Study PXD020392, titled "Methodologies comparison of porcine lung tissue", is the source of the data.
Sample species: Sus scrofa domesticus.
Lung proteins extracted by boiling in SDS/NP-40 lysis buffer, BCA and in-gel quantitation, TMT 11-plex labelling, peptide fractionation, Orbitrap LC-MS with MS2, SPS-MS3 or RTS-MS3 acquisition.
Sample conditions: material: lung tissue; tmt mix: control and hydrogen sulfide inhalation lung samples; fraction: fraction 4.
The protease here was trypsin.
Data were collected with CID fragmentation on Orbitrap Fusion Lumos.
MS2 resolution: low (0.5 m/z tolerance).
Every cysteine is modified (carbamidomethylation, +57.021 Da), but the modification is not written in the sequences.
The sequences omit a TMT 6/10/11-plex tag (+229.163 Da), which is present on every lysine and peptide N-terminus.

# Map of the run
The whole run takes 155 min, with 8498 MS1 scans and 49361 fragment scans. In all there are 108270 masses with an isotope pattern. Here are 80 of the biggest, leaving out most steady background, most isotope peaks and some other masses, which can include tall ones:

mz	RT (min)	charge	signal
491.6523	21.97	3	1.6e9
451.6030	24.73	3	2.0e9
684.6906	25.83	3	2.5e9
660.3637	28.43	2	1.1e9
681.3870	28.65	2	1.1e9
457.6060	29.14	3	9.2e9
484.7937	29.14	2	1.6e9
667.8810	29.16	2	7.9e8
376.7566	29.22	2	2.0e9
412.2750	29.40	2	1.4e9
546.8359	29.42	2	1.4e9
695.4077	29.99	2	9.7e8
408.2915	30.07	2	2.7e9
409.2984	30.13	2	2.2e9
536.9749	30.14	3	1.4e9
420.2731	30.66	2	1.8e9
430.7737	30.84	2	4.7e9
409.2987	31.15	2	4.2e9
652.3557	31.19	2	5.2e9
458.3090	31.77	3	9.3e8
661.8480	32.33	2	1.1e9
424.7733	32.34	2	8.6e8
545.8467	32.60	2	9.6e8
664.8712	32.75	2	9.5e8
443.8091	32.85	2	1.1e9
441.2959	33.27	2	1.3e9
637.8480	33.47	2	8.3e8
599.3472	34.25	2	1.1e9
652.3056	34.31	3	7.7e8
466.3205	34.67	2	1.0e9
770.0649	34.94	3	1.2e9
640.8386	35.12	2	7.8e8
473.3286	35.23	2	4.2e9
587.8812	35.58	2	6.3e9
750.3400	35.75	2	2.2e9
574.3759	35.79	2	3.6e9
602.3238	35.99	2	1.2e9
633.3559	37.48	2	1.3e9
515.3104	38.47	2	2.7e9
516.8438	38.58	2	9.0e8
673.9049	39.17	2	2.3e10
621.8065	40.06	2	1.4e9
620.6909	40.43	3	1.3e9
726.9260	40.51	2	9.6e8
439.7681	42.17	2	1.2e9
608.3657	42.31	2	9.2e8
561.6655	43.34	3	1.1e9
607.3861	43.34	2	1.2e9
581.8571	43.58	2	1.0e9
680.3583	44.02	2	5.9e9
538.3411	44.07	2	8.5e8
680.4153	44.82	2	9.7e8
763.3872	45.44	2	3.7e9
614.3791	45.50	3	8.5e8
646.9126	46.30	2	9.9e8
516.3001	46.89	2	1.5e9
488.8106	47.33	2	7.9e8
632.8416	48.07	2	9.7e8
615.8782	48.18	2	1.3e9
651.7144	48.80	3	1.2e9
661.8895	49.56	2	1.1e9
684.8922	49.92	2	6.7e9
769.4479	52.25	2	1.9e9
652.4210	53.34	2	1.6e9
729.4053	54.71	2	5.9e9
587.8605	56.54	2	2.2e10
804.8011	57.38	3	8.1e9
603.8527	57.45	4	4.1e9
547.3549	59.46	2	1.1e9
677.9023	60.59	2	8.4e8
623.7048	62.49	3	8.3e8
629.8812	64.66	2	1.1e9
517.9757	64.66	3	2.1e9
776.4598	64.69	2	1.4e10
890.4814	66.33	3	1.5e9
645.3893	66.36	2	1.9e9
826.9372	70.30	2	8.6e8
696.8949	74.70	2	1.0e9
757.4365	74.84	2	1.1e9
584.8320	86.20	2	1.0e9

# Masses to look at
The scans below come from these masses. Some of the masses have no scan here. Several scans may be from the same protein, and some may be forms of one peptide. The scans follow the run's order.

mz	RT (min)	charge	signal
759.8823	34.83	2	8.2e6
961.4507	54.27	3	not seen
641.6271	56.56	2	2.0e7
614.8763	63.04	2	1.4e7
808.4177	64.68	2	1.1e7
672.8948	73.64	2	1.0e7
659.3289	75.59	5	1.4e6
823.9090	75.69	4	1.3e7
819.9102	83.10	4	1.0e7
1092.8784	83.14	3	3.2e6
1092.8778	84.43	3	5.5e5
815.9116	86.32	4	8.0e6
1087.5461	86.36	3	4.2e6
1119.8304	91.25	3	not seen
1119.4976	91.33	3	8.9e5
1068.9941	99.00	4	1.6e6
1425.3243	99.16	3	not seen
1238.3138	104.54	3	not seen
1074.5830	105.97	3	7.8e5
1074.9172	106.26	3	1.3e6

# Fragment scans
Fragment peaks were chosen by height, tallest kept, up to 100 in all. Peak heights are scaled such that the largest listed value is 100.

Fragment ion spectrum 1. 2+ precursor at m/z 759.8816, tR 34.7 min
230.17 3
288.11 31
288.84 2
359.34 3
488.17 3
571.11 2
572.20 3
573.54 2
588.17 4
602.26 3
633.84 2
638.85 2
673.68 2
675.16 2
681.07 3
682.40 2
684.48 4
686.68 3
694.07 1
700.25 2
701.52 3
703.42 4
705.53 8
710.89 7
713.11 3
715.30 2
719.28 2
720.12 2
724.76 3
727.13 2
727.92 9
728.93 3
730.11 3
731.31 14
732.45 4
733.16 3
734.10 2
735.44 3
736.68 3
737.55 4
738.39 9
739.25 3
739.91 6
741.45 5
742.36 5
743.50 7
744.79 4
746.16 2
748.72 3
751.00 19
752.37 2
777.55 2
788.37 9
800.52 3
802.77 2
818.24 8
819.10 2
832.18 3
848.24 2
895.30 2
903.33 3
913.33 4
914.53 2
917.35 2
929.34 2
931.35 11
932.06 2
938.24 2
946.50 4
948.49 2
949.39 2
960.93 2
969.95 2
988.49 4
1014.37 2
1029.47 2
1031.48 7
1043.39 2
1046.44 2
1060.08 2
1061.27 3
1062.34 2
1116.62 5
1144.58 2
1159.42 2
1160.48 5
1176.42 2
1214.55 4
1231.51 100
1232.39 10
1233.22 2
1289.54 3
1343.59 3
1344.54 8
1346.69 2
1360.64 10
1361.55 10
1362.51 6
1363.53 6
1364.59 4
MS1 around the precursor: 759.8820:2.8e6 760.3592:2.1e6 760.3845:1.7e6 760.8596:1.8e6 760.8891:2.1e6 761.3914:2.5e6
Assignment: EENESIGQDLR [99%]
From: non-specific serine/threonine protein kinase (A0A8D1BFB6)
Fragment ions: y2 (288.11), b2 (488.17), y5 (588.17), b3 (602.26), b4 (731.31), b4 isotope (732.45), prec-H2O++ (751.00), y7 (788.37), b5 (818.24), b5 isotope (819.10), b6-H2O (913.33), b6-H2O isotope (914.53), y8 (917.35), b6 (931.35), b7 (988.49), y9 (1031.48), b8 (1116.62), y10 (1160.48), b9-NH3 (1214.55), b9 (1231.51), b9 isotope (1232.39), b10 (1344.54)

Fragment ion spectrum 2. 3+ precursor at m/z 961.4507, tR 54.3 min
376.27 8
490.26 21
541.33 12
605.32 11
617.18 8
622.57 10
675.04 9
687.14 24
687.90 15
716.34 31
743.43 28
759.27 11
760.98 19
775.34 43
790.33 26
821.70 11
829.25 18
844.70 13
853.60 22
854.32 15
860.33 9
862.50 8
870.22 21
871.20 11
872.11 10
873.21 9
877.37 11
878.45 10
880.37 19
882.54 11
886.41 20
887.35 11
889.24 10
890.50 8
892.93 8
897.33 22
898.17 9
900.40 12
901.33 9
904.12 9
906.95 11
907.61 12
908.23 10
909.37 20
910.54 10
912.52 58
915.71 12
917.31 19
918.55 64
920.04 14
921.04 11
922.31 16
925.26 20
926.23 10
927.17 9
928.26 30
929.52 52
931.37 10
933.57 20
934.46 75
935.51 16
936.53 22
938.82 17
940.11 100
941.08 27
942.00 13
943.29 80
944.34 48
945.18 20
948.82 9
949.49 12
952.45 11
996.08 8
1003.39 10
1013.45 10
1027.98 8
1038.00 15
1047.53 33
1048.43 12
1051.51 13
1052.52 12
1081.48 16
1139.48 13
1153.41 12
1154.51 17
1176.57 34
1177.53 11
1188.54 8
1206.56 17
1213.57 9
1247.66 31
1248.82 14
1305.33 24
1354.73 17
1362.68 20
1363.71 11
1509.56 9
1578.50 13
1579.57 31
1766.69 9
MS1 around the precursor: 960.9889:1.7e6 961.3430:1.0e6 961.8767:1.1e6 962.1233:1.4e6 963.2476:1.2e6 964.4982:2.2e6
Assignment: QENVEDHYEM[Oxidation]GEELGSGQFAIVR [99%]
From: non-specific serine/threonine protein kinase (A0A8D1BFB6)
Fragment ions: b7++ (541.33), y5 (605.32), y6-NH3 (716.34), b10++ (760.98), y7 (790.33), b5 (829.25), b12++ (854.32), y8 (877.37), b13++ (918.55), y9 (934.46), y9 isotope (935.51), b15++ (1003.39), b16-H2O++ (1038.00), y10 (1047.53), y10 isotope (1048.43), b7 (1081.48), b18++ (1139.48), y11 (1176.57), y11 isotope (1177.53), b21++ (1305.33), b22++ (1354.73), y13 (1362.68), y13 isotope (1363.71), y14 (1509.56)

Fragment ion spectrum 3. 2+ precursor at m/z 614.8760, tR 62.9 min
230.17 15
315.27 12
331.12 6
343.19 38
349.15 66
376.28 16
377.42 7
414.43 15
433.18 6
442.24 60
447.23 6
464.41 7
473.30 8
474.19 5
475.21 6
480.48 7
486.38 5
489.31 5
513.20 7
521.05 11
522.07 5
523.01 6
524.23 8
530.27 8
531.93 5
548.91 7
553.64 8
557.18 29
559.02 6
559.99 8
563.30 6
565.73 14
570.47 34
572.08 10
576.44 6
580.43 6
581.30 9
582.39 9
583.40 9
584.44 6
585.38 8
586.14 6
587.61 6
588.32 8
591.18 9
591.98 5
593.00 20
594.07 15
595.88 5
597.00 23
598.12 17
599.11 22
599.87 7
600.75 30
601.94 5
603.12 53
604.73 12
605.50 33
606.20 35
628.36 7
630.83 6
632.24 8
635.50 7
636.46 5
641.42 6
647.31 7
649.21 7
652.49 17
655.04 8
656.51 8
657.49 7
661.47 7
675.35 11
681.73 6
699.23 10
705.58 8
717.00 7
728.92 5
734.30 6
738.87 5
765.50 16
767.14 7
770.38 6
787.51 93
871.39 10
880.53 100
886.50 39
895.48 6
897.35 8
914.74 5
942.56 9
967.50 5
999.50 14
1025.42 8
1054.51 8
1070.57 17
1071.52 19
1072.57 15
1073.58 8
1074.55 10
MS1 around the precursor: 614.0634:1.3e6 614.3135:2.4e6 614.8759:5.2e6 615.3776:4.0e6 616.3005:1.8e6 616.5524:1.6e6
Assignment: LVPLLDSSR [99%]
From: NAD(+) hydrolase SARM1 (SARM1, I3L5V6)
Fragment ions: a1 (315.27), y3-H2O (331.12), b1 (343.19), y3 (349.15), a2 (414.43), b2 (442.24), y4-NH3 (447.23), prec-H2O++ (606.20), b4 (652.49), b5 (765.50), y7-NH3 (770.38), y7 (787.51), b6 (880.53), y8 (886.50), b7 (967.50), b8 (1054.51)

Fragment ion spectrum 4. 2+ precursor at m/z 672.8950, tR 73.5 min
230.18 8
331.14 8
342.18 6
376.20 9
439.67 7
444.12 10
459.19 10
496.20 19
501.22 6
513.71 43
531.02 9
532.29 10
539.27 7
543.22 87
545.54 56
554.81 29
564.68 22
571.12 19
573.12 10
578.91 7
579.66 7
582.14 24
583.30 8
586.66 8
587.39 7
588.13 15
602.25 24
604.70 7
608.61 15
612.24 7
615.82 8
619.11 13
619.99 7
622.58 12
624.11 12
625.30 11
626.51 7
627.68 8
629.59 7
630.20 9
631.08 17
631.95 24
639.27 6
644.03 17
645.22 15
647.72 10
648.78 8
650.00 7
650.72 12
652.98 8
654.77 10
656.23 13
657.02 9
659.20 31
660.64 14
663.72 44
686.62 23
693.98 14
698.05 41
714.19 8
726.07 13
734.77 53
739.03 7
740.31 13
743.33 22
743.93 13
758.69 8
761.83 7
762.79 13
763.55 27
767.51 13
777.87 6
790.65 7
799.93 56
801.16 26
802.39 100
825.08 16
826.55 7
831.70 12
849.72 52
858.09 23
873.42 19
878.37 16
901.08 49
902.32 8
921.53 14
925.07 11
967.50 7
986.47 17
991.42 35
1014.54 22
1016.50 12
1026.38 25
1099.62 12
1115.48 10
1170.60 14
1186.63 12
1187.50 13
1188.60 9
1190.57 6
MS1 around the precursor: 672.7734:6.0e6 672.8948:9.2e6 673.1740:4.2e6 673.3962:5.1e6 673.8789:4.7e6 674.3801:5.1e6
Assignment: TLGWDALLAR [99%]
From: Serine/threonine-protein kinase N1 (PKN1, A0A8D1XTE1)
Fragment ions: b1 (331.14), y3-NH3 (342.18), b2 (444.12), b3 (501.22), y5 (543.22), prec-H2O++ (663.72), b5 (802.39), b6 (873.42), y8 (901.08), b7 (986.47), y9 (1014.54), b8 (1099.62), b9 (1170.60)

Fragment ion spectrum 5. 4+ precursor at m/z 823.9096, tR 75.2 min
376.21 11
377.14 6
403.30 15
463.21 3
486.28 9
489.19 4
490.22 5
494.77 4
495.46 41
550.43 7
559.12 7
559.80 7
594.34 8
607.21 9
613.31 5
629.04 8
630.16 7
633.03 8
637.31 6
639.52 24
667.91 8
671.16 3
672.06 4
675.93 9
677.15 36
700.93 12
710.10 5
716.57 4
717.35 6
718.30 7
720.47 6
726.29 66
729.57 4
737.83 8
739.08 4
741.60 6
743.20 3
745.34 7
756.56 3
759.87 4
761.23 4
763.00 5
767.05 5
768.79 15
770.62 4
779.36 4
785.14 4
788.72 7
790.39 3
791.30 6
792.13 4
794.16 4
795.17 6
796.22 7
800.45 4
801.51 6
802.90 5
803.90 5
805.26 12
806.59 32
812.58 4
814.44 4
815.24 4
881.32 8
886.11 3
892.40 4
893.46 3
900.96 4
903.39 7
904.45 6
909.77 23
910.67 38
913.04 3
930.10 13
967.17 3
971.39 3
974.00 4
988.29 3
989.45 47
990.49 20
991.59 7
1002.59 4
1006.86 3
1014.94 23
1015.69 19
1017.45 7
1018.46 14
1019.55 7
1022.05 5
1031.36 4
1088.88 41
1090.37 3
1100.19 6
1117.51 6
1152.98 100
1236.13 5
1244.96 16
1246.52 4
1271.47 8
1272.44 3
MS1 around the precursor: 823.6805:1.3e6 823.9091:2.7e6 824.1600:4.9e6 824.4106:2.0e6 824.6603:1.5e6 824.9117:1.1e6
Assignment: FIIDGWHEM[Oxidation]DSQNPLFQPSPAM[Oxidation]NK [98%]
From: Hydroxyacyl-coenzyme A dehydrogenase, mitochondrial (HADH, P00348)
Fragment ions: y1 (376.21), y5++ (403.30), y7++ (495.46), y9++ (633.03), y3 (637.31), b4 (718.30), y5 (805.26), y6 (892.40), b13++ (909.77), y7 (989.45), y7 isotope (990.49), b15++ (1014.94), b16++ (1088.88), y8 (1117.51), b17++ (1152.98), b19++ (1244.96)

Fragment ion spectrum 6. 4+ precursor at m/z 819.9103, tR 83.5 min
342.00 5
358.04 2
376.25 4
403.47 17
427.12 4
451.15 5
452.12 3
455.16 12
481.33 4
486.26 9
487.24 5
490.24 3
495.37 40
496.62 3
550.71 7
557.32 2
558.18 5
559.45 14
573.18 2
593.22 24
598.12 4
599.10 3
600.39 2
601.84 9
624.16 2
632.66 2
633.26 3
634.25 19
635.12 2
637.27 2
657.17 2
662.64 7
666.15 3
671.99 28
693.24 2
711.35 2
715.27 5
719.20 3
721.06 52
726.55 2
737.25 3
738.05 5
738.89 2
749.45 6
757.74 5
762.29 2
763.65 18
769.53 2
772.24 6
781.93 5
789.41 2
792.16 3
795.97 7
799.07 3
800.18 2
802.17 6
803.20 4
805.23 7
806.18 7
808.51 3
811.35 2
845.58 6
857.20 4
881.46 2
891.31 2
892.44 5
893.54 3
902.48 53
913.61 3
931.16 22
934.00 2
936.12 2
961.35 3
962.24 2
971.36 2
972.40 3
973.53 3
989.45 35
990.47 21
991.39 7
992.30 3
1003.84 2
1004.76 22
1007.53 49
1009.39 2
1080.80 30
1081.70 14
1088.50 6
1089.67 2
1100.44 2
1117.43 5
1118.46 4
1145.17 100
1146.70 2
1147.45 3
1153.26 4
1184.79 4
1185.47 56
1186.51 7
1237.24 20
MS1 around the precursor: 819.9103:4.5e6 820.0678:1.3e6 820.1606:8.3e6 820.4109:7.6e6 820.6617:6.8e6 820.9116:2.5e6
Relative to scan 5, this peptide measures about 16.00 Da lighter. The peaks in common include scan 5's y1, y3, y5++, y6, y7 and y7++. Moved by the same mass, divided by the ion's charge: scan 5's b16++ to 1080.80.
Assignment: FIIDGWHEMDSQNPLFQPSPAM[Oxidation]NK [99%]
From: Hydroxyacyl-coenzyme A dehydrogenase, mitochondrial (HADH, P00348)
Fragment ions: y1 (376.25), y5++ (403.47), y7++ (495.37), y8++ (559.45), y3 (637.27), y6 (892.44), y6 isotope (893.54), y14++ (902.48), y7 (989.45), y7 isotope (990.47), b16++ (1080.80)

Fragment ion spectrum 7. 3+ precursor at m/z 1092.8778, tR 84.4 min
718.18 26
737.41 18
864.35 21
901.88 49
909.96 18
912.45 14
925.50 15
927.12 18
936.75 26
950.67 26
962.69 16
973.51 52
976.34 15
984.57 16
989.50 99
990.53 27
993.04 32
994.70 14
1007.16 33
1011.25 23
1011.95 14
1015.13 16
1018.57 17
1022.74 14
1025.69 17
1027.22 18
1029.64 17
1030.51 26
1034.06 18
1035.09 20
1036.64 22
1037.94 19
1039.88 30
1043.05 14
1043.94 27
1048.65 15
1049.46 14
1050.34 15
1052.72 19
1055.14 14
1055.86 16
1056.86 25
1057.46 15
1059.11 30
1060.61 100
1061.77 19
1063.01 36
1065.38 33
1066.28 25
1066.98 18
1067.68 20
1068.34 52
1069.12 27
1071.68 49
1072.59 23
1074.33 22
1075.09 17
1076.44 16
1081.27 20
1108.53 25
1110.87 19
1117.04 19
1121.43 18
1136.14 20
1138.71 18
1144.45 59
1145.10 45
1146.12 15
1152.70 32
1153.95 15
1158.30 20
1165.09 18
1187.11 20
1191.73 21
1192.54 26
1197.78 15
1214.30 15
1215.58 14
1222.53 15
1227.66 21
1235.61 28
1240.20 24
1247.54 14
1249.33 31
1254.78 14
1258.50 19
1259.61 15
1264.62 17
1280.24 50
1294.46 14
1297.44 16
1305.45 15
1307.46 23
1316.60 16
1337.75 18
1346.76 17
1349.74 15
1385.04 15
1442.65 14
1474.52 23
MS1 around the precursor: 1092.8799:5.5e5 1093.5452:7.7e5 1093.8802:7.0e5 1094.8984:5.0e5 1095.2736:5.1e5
Compared with scan 5, this peptide measures about 16.00 Da lighter. Shared peaks include that scan's y7. Moved by the same mass, divided by the ion's charge: scan 5's b13++ to 901.88, b15++ to 1007.16.
Assignment: FIIDGWHEMDSQNPLFQPSPAM[Oxidation]NK [90%]
From: Hydroxyacyl-coenzyme A dehydrogenase, mitochondrial (HADH, P00348)
Fragment ions: b13++ (901.88), b14++ (950.67), y7 (989.50), y7 isotope (990.53), b15++ (1007.16), y16++ (1025.69), b16-H2O++ (1071.68), b17++ (1144.45), b8 (1227.66), y9 (1264.62), y20++ (1280.24), y21++ (1337.75)

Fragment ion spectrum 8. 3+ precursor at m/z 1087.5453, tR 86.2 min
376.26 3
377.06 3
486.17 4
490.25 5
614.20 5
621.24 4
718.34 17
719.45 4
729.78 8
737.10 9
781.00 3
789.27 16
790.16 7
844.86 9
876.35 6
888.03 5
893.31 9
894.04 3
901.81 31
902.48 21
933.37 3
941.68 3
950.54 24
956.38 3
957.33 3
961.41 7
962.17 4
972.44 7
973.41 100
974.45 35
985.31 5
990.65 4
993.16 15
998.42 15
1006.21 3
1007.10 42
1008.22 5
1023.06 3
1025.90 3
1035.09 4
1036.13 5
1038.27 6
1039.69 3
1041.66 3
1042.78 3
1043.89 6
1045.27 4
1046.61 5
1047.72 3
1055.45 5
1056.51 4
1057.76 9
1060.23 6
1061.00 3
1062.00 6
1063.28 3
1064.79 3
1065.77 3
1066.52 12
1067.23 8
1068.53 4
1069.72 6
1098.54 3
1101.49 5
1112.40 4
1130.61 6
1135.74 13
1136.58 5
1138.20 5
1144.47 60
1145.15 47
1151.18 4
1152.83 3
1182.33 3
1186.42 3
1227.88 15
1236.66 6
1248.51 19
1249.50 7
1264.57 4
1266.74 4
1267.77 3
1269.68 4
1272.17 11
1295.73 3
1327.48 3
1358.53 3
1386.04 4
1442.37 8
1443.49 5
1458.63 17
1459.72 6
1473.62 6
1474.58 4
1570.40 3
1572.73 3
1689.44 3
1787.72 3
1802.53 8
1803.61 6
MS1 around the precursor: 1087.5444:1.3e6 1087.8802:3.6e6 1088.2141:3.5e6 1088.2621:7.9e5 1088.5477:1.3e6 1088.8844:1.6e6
Relative to scan 7, this peptide measures about 16.00 Da lighter. Shared peaks include scan 7's b13++, b14++, b15++ and b17++. Moved by the same mass, divided by the ion's charge: that scan's y7 to 973.41, y9 to 1248.51, y20++ to 1272.17.
Assignment: FIIDGWHEMDSQNPLFQPSPAMNK [99%]
From: Hydroxyacyl-coenzyme A dehydrogenase, mitochondrial (HADH, P00348)
Fragment ions: y1 (376.26), b1 (377.06), b8++ (614.20), y3 (621.24), b4 (718.34), b4 isotope (719.45), y11++ (729.78), b10++ (737.10), y5 (789.27), y5 isotope (790.16), b12++ (844.86), y6 (876.35), b13-NH3++ or b13-H2O++ (893.31), b13++ (901.81), b14++ (950.54), b6 (961.41), y7 (973.41), y7 isotope (974.45), b15-NH3++ or b15-H2O++ (998.42), b15++ (1007.10), b7 (1098.54), y8 (1101.49), b17-H2O++ or b17-NH3++ (1135.74), b17++ (1144.47), b19-H2O++ or b19-NH3++ (1227.88), b19++ (1236.66), y9 (1248.51), y9 isotope (1249.50), y20++ (1272.17), b9 (1358.53), y11 (1458.63), y11 isotope (1459.72), b10 (1473.62), b10 isotope (1474.58), y12 (1572.73), y14 (1787.72)

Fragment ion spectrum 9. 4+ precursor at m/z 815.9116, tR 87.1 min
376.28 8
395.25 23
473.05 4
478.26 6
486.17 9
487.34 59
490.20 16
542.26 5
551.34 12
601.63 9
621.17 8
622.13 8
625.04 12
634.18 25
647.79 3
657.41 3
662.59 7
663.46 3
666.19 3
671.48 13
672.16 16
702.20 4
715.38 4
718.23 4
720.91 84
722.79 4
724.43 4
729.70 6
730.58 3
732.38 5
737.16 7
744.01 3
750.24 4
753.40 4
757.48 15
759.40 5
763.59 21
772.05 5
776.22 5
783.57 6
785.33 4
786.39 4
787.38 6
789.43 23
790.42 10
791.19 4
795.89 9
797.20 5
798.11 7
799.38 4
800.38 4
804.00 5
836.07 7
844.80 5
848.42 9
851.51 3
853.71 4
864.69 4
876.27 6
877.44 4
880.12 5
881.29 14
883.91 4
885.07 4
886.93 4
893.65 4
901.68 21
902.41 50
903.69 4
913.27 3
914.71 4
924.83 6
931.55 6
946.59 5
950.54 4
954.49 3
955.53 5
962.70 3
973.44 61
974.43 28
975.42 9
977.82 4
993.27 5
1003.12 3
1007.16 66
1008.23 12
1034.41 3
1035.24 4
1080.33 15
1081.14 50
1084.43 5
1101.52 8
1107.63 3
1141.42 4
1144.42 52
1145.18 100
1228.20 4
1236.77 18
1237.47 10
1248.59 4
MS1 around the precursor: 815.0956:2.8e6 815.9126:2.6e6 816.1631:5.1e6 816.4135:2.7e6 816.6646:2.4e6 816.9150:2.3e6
The same neutral mass as scan 8, in a different charge state. Shared peaks include that scan's b17++, b19++, y1, y3, y5, y7, y8 and y9.
Assignment: FIIDGWHEMDSQNPLFQPSPAMNK [99%]
From: Hydroxyacyl-coenzyme A dehydrogenase, mitochondrial (HADH, P00348)
Fragment ions: y1 (376.28), y5++ (395.25), y7++ (487.34), y2 or b2 (490.20), y8++ (551.34), y3 (621.17), y9++ (625.04), b4 (718.23), b5-H2O (757.48), y5 (789.43), y5 isotope (790.42), y20+++ (848.42), b13++ (902.41), y7 (973.44), y7 isotope (974.43), b15++ (1007.16), b16++ or b7-H2O (1080.33), y8 (1101.52), b17++ (1144.42), b19++ (1236.77), y9 (1248.59)

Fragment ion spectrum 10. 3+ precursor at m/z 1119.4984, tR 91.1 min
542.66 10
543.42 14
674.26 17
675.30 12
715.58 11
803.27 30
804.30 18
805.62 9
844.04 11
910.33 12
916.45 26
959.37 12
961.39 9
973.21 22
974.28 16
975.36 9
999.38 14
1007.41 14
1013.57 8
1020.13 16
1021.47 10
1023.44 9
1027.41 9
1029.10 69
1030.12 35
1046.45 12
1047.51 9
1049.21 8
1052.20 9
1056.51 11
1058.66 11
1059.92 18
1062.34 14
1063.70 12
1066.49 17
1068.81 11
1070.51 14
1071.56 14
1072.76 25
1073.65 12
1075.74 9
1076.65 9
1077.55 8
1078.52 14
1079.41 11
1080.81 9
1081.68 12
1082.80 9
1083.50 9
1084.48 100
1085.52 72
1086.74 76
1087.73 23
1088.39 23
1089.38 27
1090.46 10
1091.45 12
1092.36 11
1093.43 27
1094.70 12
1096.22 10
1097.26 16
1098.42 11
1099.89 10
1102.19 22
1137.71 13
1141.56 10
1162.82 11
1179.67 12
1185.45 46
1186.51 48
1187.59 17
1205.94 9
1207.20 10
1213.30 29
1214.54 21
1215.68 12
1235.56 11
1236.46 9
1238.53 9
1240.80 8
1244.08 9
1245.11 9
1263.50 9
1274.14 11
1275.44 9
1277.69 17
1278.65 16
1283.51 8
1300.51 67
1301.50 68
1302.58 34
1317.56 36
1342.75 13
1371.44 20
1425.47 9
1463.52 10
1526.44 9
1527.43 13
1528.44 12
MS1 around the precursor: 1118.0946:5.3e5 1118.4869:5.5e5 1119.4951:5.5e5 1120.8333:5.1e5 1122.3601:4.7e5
Assignment: LPEWDEWDPEDEEDEEPALEELEQR [99%]
From: ARF like GTPase 10 (ARL10, A0A8D1J1A2)
Fragment ions: y5 (674.26), y6 (803.27), y6 isotope (804.30), y7 (916.45), b6 (999.38), y17++ (1029.10), y9-H2O (1066.49), y9 (1084.48), y9 isotope (1085.52), y18++ (1086.74), y19++ (1179.67), b7 or b17++ (1185.45), y20++ (1244.08), b19++ (1277.69), b8 (1300.51), y21++ (1301.50)

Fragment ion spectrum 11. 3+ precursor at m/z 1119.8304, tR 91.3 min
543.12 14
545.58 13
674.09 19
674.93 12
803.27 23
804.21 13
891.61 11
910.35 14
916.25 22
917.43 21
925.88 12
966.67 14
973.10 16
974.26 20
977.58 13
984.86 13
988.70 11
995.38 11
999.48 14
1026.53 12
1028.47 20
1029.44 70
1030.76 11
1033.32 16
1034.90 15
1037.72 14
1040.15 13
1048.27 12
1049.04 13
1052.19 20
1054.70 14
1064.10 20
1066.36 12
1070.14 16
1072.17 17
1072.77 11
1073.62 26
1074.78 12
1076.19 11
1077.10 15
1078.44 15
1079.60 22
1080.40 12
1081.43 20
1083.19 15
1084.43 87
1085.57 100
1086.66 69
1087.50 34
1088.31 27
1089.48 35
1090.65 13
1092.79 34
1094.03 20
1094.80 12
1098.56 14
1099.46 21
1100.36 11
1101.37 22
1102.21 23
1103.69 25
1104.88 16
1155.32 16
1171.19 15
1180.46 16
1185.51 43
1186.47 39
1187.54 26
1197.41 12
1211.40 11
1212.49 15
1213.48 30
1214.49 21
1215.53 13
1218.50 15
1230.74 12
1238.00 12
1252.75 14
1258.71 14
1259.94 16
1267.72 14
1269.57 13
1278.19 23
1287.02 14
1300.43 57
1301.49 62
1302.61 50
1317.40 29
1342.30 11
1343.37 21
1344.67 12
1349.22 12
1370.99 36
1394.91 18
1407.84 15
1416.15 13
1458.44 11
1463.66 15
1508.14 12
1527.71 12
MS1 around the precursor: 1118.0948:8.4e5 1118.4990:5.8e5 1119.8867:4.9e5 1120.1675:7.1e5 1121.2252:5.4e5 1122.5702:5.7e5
Against scan 10, the neutral mass is about 1.00 Da heavier. Recurring here: scan 10's b6, b8 and y17++.
Assignment: LPEWDEWDPEDEEDEEPALEELEQ[Deamidated]R [55%]; or LPEWDEWDPEDEEDEEPALEELEQR isolated at M+1 [35%]
Deamidation and a 13C precursor both add about 1 Da.
From: ARF like GTPase 10 (ARL10, A0A8D1J1A2)
Fragment ions (best match): y15++ (916.25), b6 (999.48), y17++ (1029.44), y9 (1085.57), y9 isotope (1086.66), b7 or b17++ (1185.51), b8 (1300.43), b20++ (1342.30), y24++ (1508.14), b23++ (1527.71)

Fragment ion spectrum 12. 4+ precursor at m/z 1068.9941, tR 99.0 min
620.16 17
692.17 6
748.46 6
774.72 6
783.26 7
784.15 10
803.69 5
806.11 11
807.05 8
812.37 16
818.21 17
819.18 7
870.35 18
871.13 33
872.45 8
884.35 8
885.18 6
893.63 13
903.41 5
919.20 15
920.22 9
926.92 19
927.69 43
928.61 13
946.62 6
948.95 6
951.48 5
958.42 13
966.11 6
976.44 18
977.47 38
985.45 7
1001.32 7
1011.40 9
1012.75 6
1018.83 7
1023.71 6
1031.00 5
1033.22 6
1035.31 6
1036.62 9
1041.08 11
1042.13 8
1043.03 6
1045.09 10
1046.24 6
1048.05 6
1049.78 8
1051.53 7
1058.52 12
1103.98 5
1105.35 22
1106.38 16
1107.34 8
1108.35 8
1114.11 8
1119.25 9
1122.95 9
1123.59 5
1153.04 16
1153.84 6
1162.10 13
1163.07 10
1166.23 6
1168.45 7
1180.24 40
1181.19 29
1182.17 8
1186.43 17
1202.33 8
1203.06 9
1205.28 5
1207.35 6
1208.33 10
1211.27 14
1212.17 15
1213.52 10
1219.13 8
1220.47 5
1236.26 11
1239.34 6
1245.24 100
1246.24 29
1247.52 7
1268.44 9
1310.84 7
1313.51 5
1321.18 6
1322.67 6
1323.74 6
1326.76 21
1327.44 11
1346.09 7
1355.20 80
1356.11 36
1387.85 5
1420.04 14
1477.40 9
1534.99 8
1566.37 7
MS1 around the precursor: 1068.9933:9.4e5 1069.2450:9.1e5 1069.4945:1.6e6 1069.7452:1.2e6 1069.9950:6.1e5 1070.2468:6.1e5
Assignment: DCDPTTGETDDEGYEDEYVLEDLEVTIADHIQK [99%]
From: Coatomer subunit gamma (A0A8D0RMQ5)
Fragment ions: b3 (620.16), b5 (818.21), b5 isotope (819.18), y13++ (870.35), b6 (919.20), b6 isotope (920.22), y14++ (926.92), y15++ or b7 (976.44), y16++ (1058.52), b8 (1105.35), b8 isotope (1106.38), y17++ (1122.95), y18++ (1180.24), y29+++ (1186.43)

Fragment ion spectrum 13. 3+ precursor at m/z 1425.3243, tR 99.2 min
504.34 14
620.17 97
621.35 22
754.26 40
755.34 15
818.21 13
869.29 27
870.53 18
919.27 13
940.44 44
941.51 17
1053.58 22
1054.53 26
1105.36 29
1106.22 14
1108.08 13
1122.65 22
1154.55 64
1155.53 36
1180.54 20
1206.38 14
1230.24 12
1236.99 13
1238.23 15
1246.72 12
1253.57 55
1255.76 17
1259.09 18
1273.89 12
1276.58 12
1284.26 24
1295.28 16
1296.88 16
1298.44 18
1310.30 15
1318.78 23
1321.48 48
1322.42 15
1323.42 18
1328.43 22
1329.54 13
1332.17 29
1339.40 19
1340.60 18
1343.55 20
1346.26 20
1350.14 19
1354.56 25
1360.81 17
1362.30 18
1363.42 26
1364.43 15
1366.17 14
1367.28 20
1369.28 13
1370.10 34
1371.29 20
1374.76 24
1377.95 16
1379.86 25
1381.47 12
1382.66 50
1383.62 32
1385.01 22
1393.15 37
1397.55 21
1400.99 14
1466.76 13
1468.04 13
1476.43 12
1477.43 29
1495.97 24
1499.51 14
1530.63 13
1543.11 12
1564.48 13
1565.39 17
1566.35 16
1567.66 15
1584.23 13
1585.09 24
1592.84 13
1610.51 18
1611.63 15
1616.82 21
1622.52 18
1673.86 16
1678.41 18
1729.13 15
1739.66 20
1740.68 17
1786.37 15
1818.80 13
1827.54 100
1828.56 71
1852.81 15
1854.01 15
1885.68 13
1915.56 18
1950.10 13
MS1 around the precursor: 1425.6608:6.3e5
Assignment: DCDPTTGETDDEGYEDEYVLEDLEVTIADHIQK isolated at M+1 [99%]
From: Coatomer subunit gamma (A0A8D0RMQ5)
Fragment ions: y2 (504.34), b3 (620.17), b3 isotope (621.35), y4 (754.26), y4 isotope (755.34), b5 (818.21), y5 (869.29), b6 (919.27), y6 (940.44), y6 isotope (941.51), y7 (1053.58), b8 (1105.36), b8 isotope (1106.22), y17++ (1122.65), y8 (1154.55), y8 isotope (1155.53), b9 (1206.38), y9 (1253.57), b10 (1321.48), b10 isotope (1322.42), b21++ (1332.17), y21++ (1354.56), y10 (1382.66), y10 isotope (1383.62), b26++ (1610.51), b13 (1622.52), y30++ (1827.54), y14 (1852.81), y14 isotope (1854.01), b31++ (1885.68)

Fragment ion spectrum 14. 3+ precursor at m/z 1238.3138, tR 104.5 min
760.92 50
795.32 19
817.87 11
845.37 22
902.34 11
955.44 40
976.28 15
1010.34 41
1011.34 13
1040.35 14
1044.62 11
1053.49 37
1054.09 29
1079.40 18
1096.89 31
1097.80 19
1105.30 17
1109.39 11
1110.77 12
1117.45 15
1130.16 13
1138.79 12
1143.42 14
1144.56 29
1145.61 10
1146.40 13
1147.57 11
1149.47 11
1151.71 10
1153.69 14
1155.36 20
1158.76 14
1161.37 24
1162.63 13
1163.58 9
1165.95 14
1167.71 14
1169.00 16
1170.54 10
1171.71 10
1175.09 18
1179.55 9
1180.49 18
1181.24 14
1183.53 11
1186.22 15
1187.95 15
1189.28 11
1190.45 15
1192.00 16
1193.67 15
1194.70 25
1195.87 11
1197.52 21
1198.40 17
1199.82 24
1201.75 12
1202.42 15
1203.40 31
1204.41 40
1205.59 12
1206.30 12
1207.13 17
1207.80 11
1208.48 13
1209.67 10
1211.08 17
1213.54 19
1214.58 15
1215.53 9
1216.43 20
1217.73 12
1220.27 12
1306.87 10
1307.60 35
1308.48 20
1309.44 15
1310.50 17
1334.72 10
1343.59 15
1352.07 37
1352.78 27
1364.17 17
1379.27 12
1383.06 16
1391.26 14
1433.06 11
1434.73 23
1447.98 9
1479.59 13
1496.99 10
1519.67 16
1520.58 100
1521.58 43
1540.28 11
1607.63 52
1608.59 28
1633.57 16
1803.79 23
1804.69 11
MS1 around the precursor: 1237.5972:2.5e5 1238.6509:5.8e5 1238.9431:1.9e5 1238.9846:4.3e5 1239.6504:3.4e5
Assignment: FGGQLLSFDIGDQPVFEIPLSNVSQCTTGK [99%]
From: FACT complex subunit SSRP1 (SSRP1, A0A8D0IFL6)
Fragment ions: y12++ (760.92), y5 (795.32), b6 (845.37), b15++ (902.34), y15++ (955.44), y7 (1010.34), y7 isotope (1011.34), b17++ (1040.35), y17++ (1053.49), b8 (1079.40), b18++ (1096.89), y8 (1109.39), y18++ (1117.45), y19++ (1175.09), y20++ (1203.40), b10 (1307.60), b10 isotope (1308.48), y10 (1310.50), b23++ (1352.07), y23++ (1391.26), y24++ (1434.73), b12 (1479.59), y12 (1520.58), y12 isotope (1521.58), b13 (1607.63), b13 isotope (1608.59), b15 (1803.79), b15 isotope (1804.69)

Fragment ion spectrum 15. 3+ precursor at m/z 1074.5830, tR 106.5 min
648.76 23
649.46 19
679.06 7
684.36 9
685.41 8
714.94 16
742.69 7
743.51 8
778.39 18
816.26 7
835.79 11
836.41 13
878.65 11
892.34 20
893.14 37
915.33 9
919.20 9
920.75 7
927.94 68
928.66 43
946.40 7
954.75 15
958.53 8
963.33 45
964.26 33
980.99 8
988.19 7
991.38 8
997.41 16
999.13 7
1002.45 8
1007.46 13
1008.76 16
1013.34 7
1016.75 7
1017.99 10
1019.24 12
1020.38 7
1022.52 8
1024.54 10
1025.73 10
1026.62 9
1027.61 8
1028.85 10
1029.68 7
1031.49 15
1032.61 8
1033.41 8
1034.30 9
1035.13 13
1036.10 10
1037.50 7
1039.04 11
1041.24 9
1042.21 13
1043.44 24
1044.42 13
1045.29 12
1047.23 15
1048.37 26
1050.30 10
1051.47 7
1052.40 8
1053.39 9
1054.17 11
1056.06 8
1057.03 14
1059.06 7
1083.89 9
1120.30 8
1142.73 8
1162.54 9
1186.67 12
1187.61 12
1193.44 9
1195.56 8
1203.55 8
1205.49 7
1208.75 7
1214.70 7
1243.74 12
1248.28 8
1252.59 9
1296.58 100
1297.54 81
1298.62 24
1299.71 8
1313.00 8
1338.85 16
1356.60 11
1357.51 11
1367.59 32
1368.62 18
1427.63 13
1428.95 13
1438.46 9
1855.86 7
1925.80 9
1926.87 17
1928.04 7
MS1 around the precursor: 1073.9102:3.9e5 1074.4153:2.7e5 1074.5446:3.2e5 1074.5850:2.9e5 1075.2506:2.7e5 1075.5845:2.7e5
Assignment: SWSLLEQLGLAGADLAAPGVQQQLELER [90%]
From: Serine/threonine-protein kinase N1 (PKN1, A0A8D1XTE1)
Fragment ions: y11++ (648.76), y12++ (684.36), b5 (816.26), b14++ (836.41), b15++ (892.34), y7 (915.33), b16++ (927.94), b17++ (963.33), y19-H2O++ (980.99), b19-H2O++ (1031.49), y8 (1043.44), y8 isotope (1044.42), y9 (1142.73), b8 (1186.67), y23++ (1203.55), b9 (1243.74), y11 (1296.58), y11 isotope (1297.54), b24++ (1338.85), b10 (1356.60), b10 isotope (1357.51), y12 (1367.59), y12 isotope (1368.62), b11 (1427.63), b17 (1925.80)

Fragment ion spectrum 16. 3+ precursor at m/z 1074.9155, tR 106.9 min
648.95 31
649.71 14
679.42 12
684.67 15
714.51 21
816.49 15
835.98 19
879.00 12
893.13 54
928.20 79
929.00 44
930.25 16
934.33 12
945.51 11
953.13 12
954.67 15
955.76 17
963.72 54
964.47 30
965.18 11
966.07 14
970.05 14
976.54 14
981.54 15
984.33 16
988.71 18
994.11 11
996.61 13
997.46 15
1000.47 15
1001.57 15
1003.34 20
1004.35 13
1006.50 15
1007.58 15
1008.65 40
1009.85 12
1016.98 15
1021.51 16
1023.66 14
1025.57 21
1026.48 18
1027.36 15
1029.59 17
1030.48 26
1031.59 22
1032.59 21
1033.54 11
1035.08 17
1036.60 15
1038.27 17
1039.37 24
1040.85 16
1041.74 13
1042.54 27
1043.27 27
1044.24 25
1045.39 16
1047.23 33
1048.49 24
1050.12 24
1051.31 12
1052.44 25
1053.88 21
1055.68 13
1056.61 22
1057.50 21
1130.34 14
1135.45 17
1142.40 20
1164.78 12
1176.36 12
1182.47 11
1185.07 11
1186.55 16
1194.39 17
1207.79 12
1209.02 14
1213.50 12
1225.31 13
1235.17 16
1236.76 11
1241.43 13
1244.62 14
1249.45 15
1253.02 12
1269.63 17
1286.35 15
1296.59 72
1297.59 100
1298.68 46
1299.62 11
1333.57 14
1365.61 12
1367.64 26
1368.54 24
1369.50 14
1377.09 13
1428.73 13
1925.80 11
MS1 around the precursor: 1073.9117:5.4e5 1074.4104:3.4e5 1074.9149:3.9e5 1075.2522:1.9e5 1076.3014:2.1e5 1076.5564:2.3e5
Assignment: SWSLLEQLGLAGADLAAPGVQQQLELER isolated at M+1 [75%]
From: Serine/threonine-protein kinase N1 (PKN1, A0A8D1XTE1), if the peptide is right
Fragment ions: y11++ (648.95), b5 (816.49), b14++ (835.98), b16++ (928.20), b6 (945.51), b17++ (963.72), y9 (1142.40), b8 (1186.55), y11 (1296.59), y12 (1367.64), y12 isotope (1368.54)

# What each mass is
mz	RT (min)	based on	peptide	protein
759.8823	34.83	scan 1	EENESIGQDLR	non-specific serine/threonine protein kinase (A0A8D1BFB6)
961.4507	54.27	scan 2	QENVEDHYEM[Oxidation]GEELGSGQFAIVR	non-specific serine/threonine protein kinase (A0A8D1BFB6)
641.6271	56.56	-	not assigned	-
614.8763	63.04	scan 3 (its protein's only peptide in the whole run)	LVPLLDSSR	SARM1 (rests on one peptide)
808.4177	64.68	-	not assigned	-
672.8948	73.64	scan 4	TLGWDALLAR	PKN1
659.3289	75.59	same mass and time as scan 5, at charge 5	FIIDGWHEM[Oxidation]DSQNPLFQPSPAM[Oxidation]NK	HADH
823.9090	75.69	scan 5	FIIDGWHEM[Oxidation]DSQNPLFQPSPAM[Oxidation]NK	HADH
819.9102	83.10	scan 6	FIIDGWHEMDSQNPLFQPSPAM[Oxidation]NK	HADH
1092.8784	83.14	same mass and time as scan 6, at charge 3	FIIDGWHEMDSQNPLFQPSPAM[Oxidation]NK	HADH
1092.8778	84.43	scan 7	FIIDGWHEMDSQNPLFQPSPAM[Oxidation]NK	HADH
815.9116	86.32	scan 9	FIIDGWHEMDSQNPLFQPSPAMNK	HADH
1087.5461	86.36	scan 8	FIIDGWHEMDSQNPLFQPSPAMNK	HADH
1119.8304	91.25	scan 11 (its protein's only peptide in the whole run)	LPEWDEWDPEDEEDEEPALEELEQ[Deamidated]R (uncertain)	ARL10 (rests on one peptide)
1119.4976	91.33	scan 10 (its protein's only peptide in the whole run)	LPEWDEWDPEDEEDEEPALEELEQR	ARL10 (rests on one peptide)
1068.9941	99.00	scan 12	DCDPTTGETDDEGYEDEYVLEDLEVTIADHIQK	Coatomer subunit gamma (A0A8D0RMQ5)
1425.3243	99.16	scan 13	DCDPTTGETDDEGYEDEYVLEDLEVTIADHIQK isolated at M+1	Coatomer subunit gamma (A0A8D0RMQ5)
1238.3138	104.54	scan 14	FGGQLLSFDIGDQPVFEIPLSNVSQCTTGK	SSRP1
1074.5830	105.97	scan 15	SWSLLEQLGLAGADLAAPGVQQQLELER	PKN1
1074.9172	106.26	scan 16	SWSLLEQLGLAGADLAAPGVQQQLELER isolated at M+1 (uncertain)	PKN1, if the peptide is right

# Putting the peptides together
- Scans 1 and 2: 2 peptides of non-specific serine/threonine protein kinase (A0A8D1BFB6). These scans cover residues 6-28 and 369-379 of its 454 residues.
- Scans 4 and 15: 2 peptides of Serine/threonine-protein kinase N1 (PKN1, A0A8D1XTE1). These scans cover residues 27-54 and 893-902 of its 959 residues. Scan 16 may belong here too.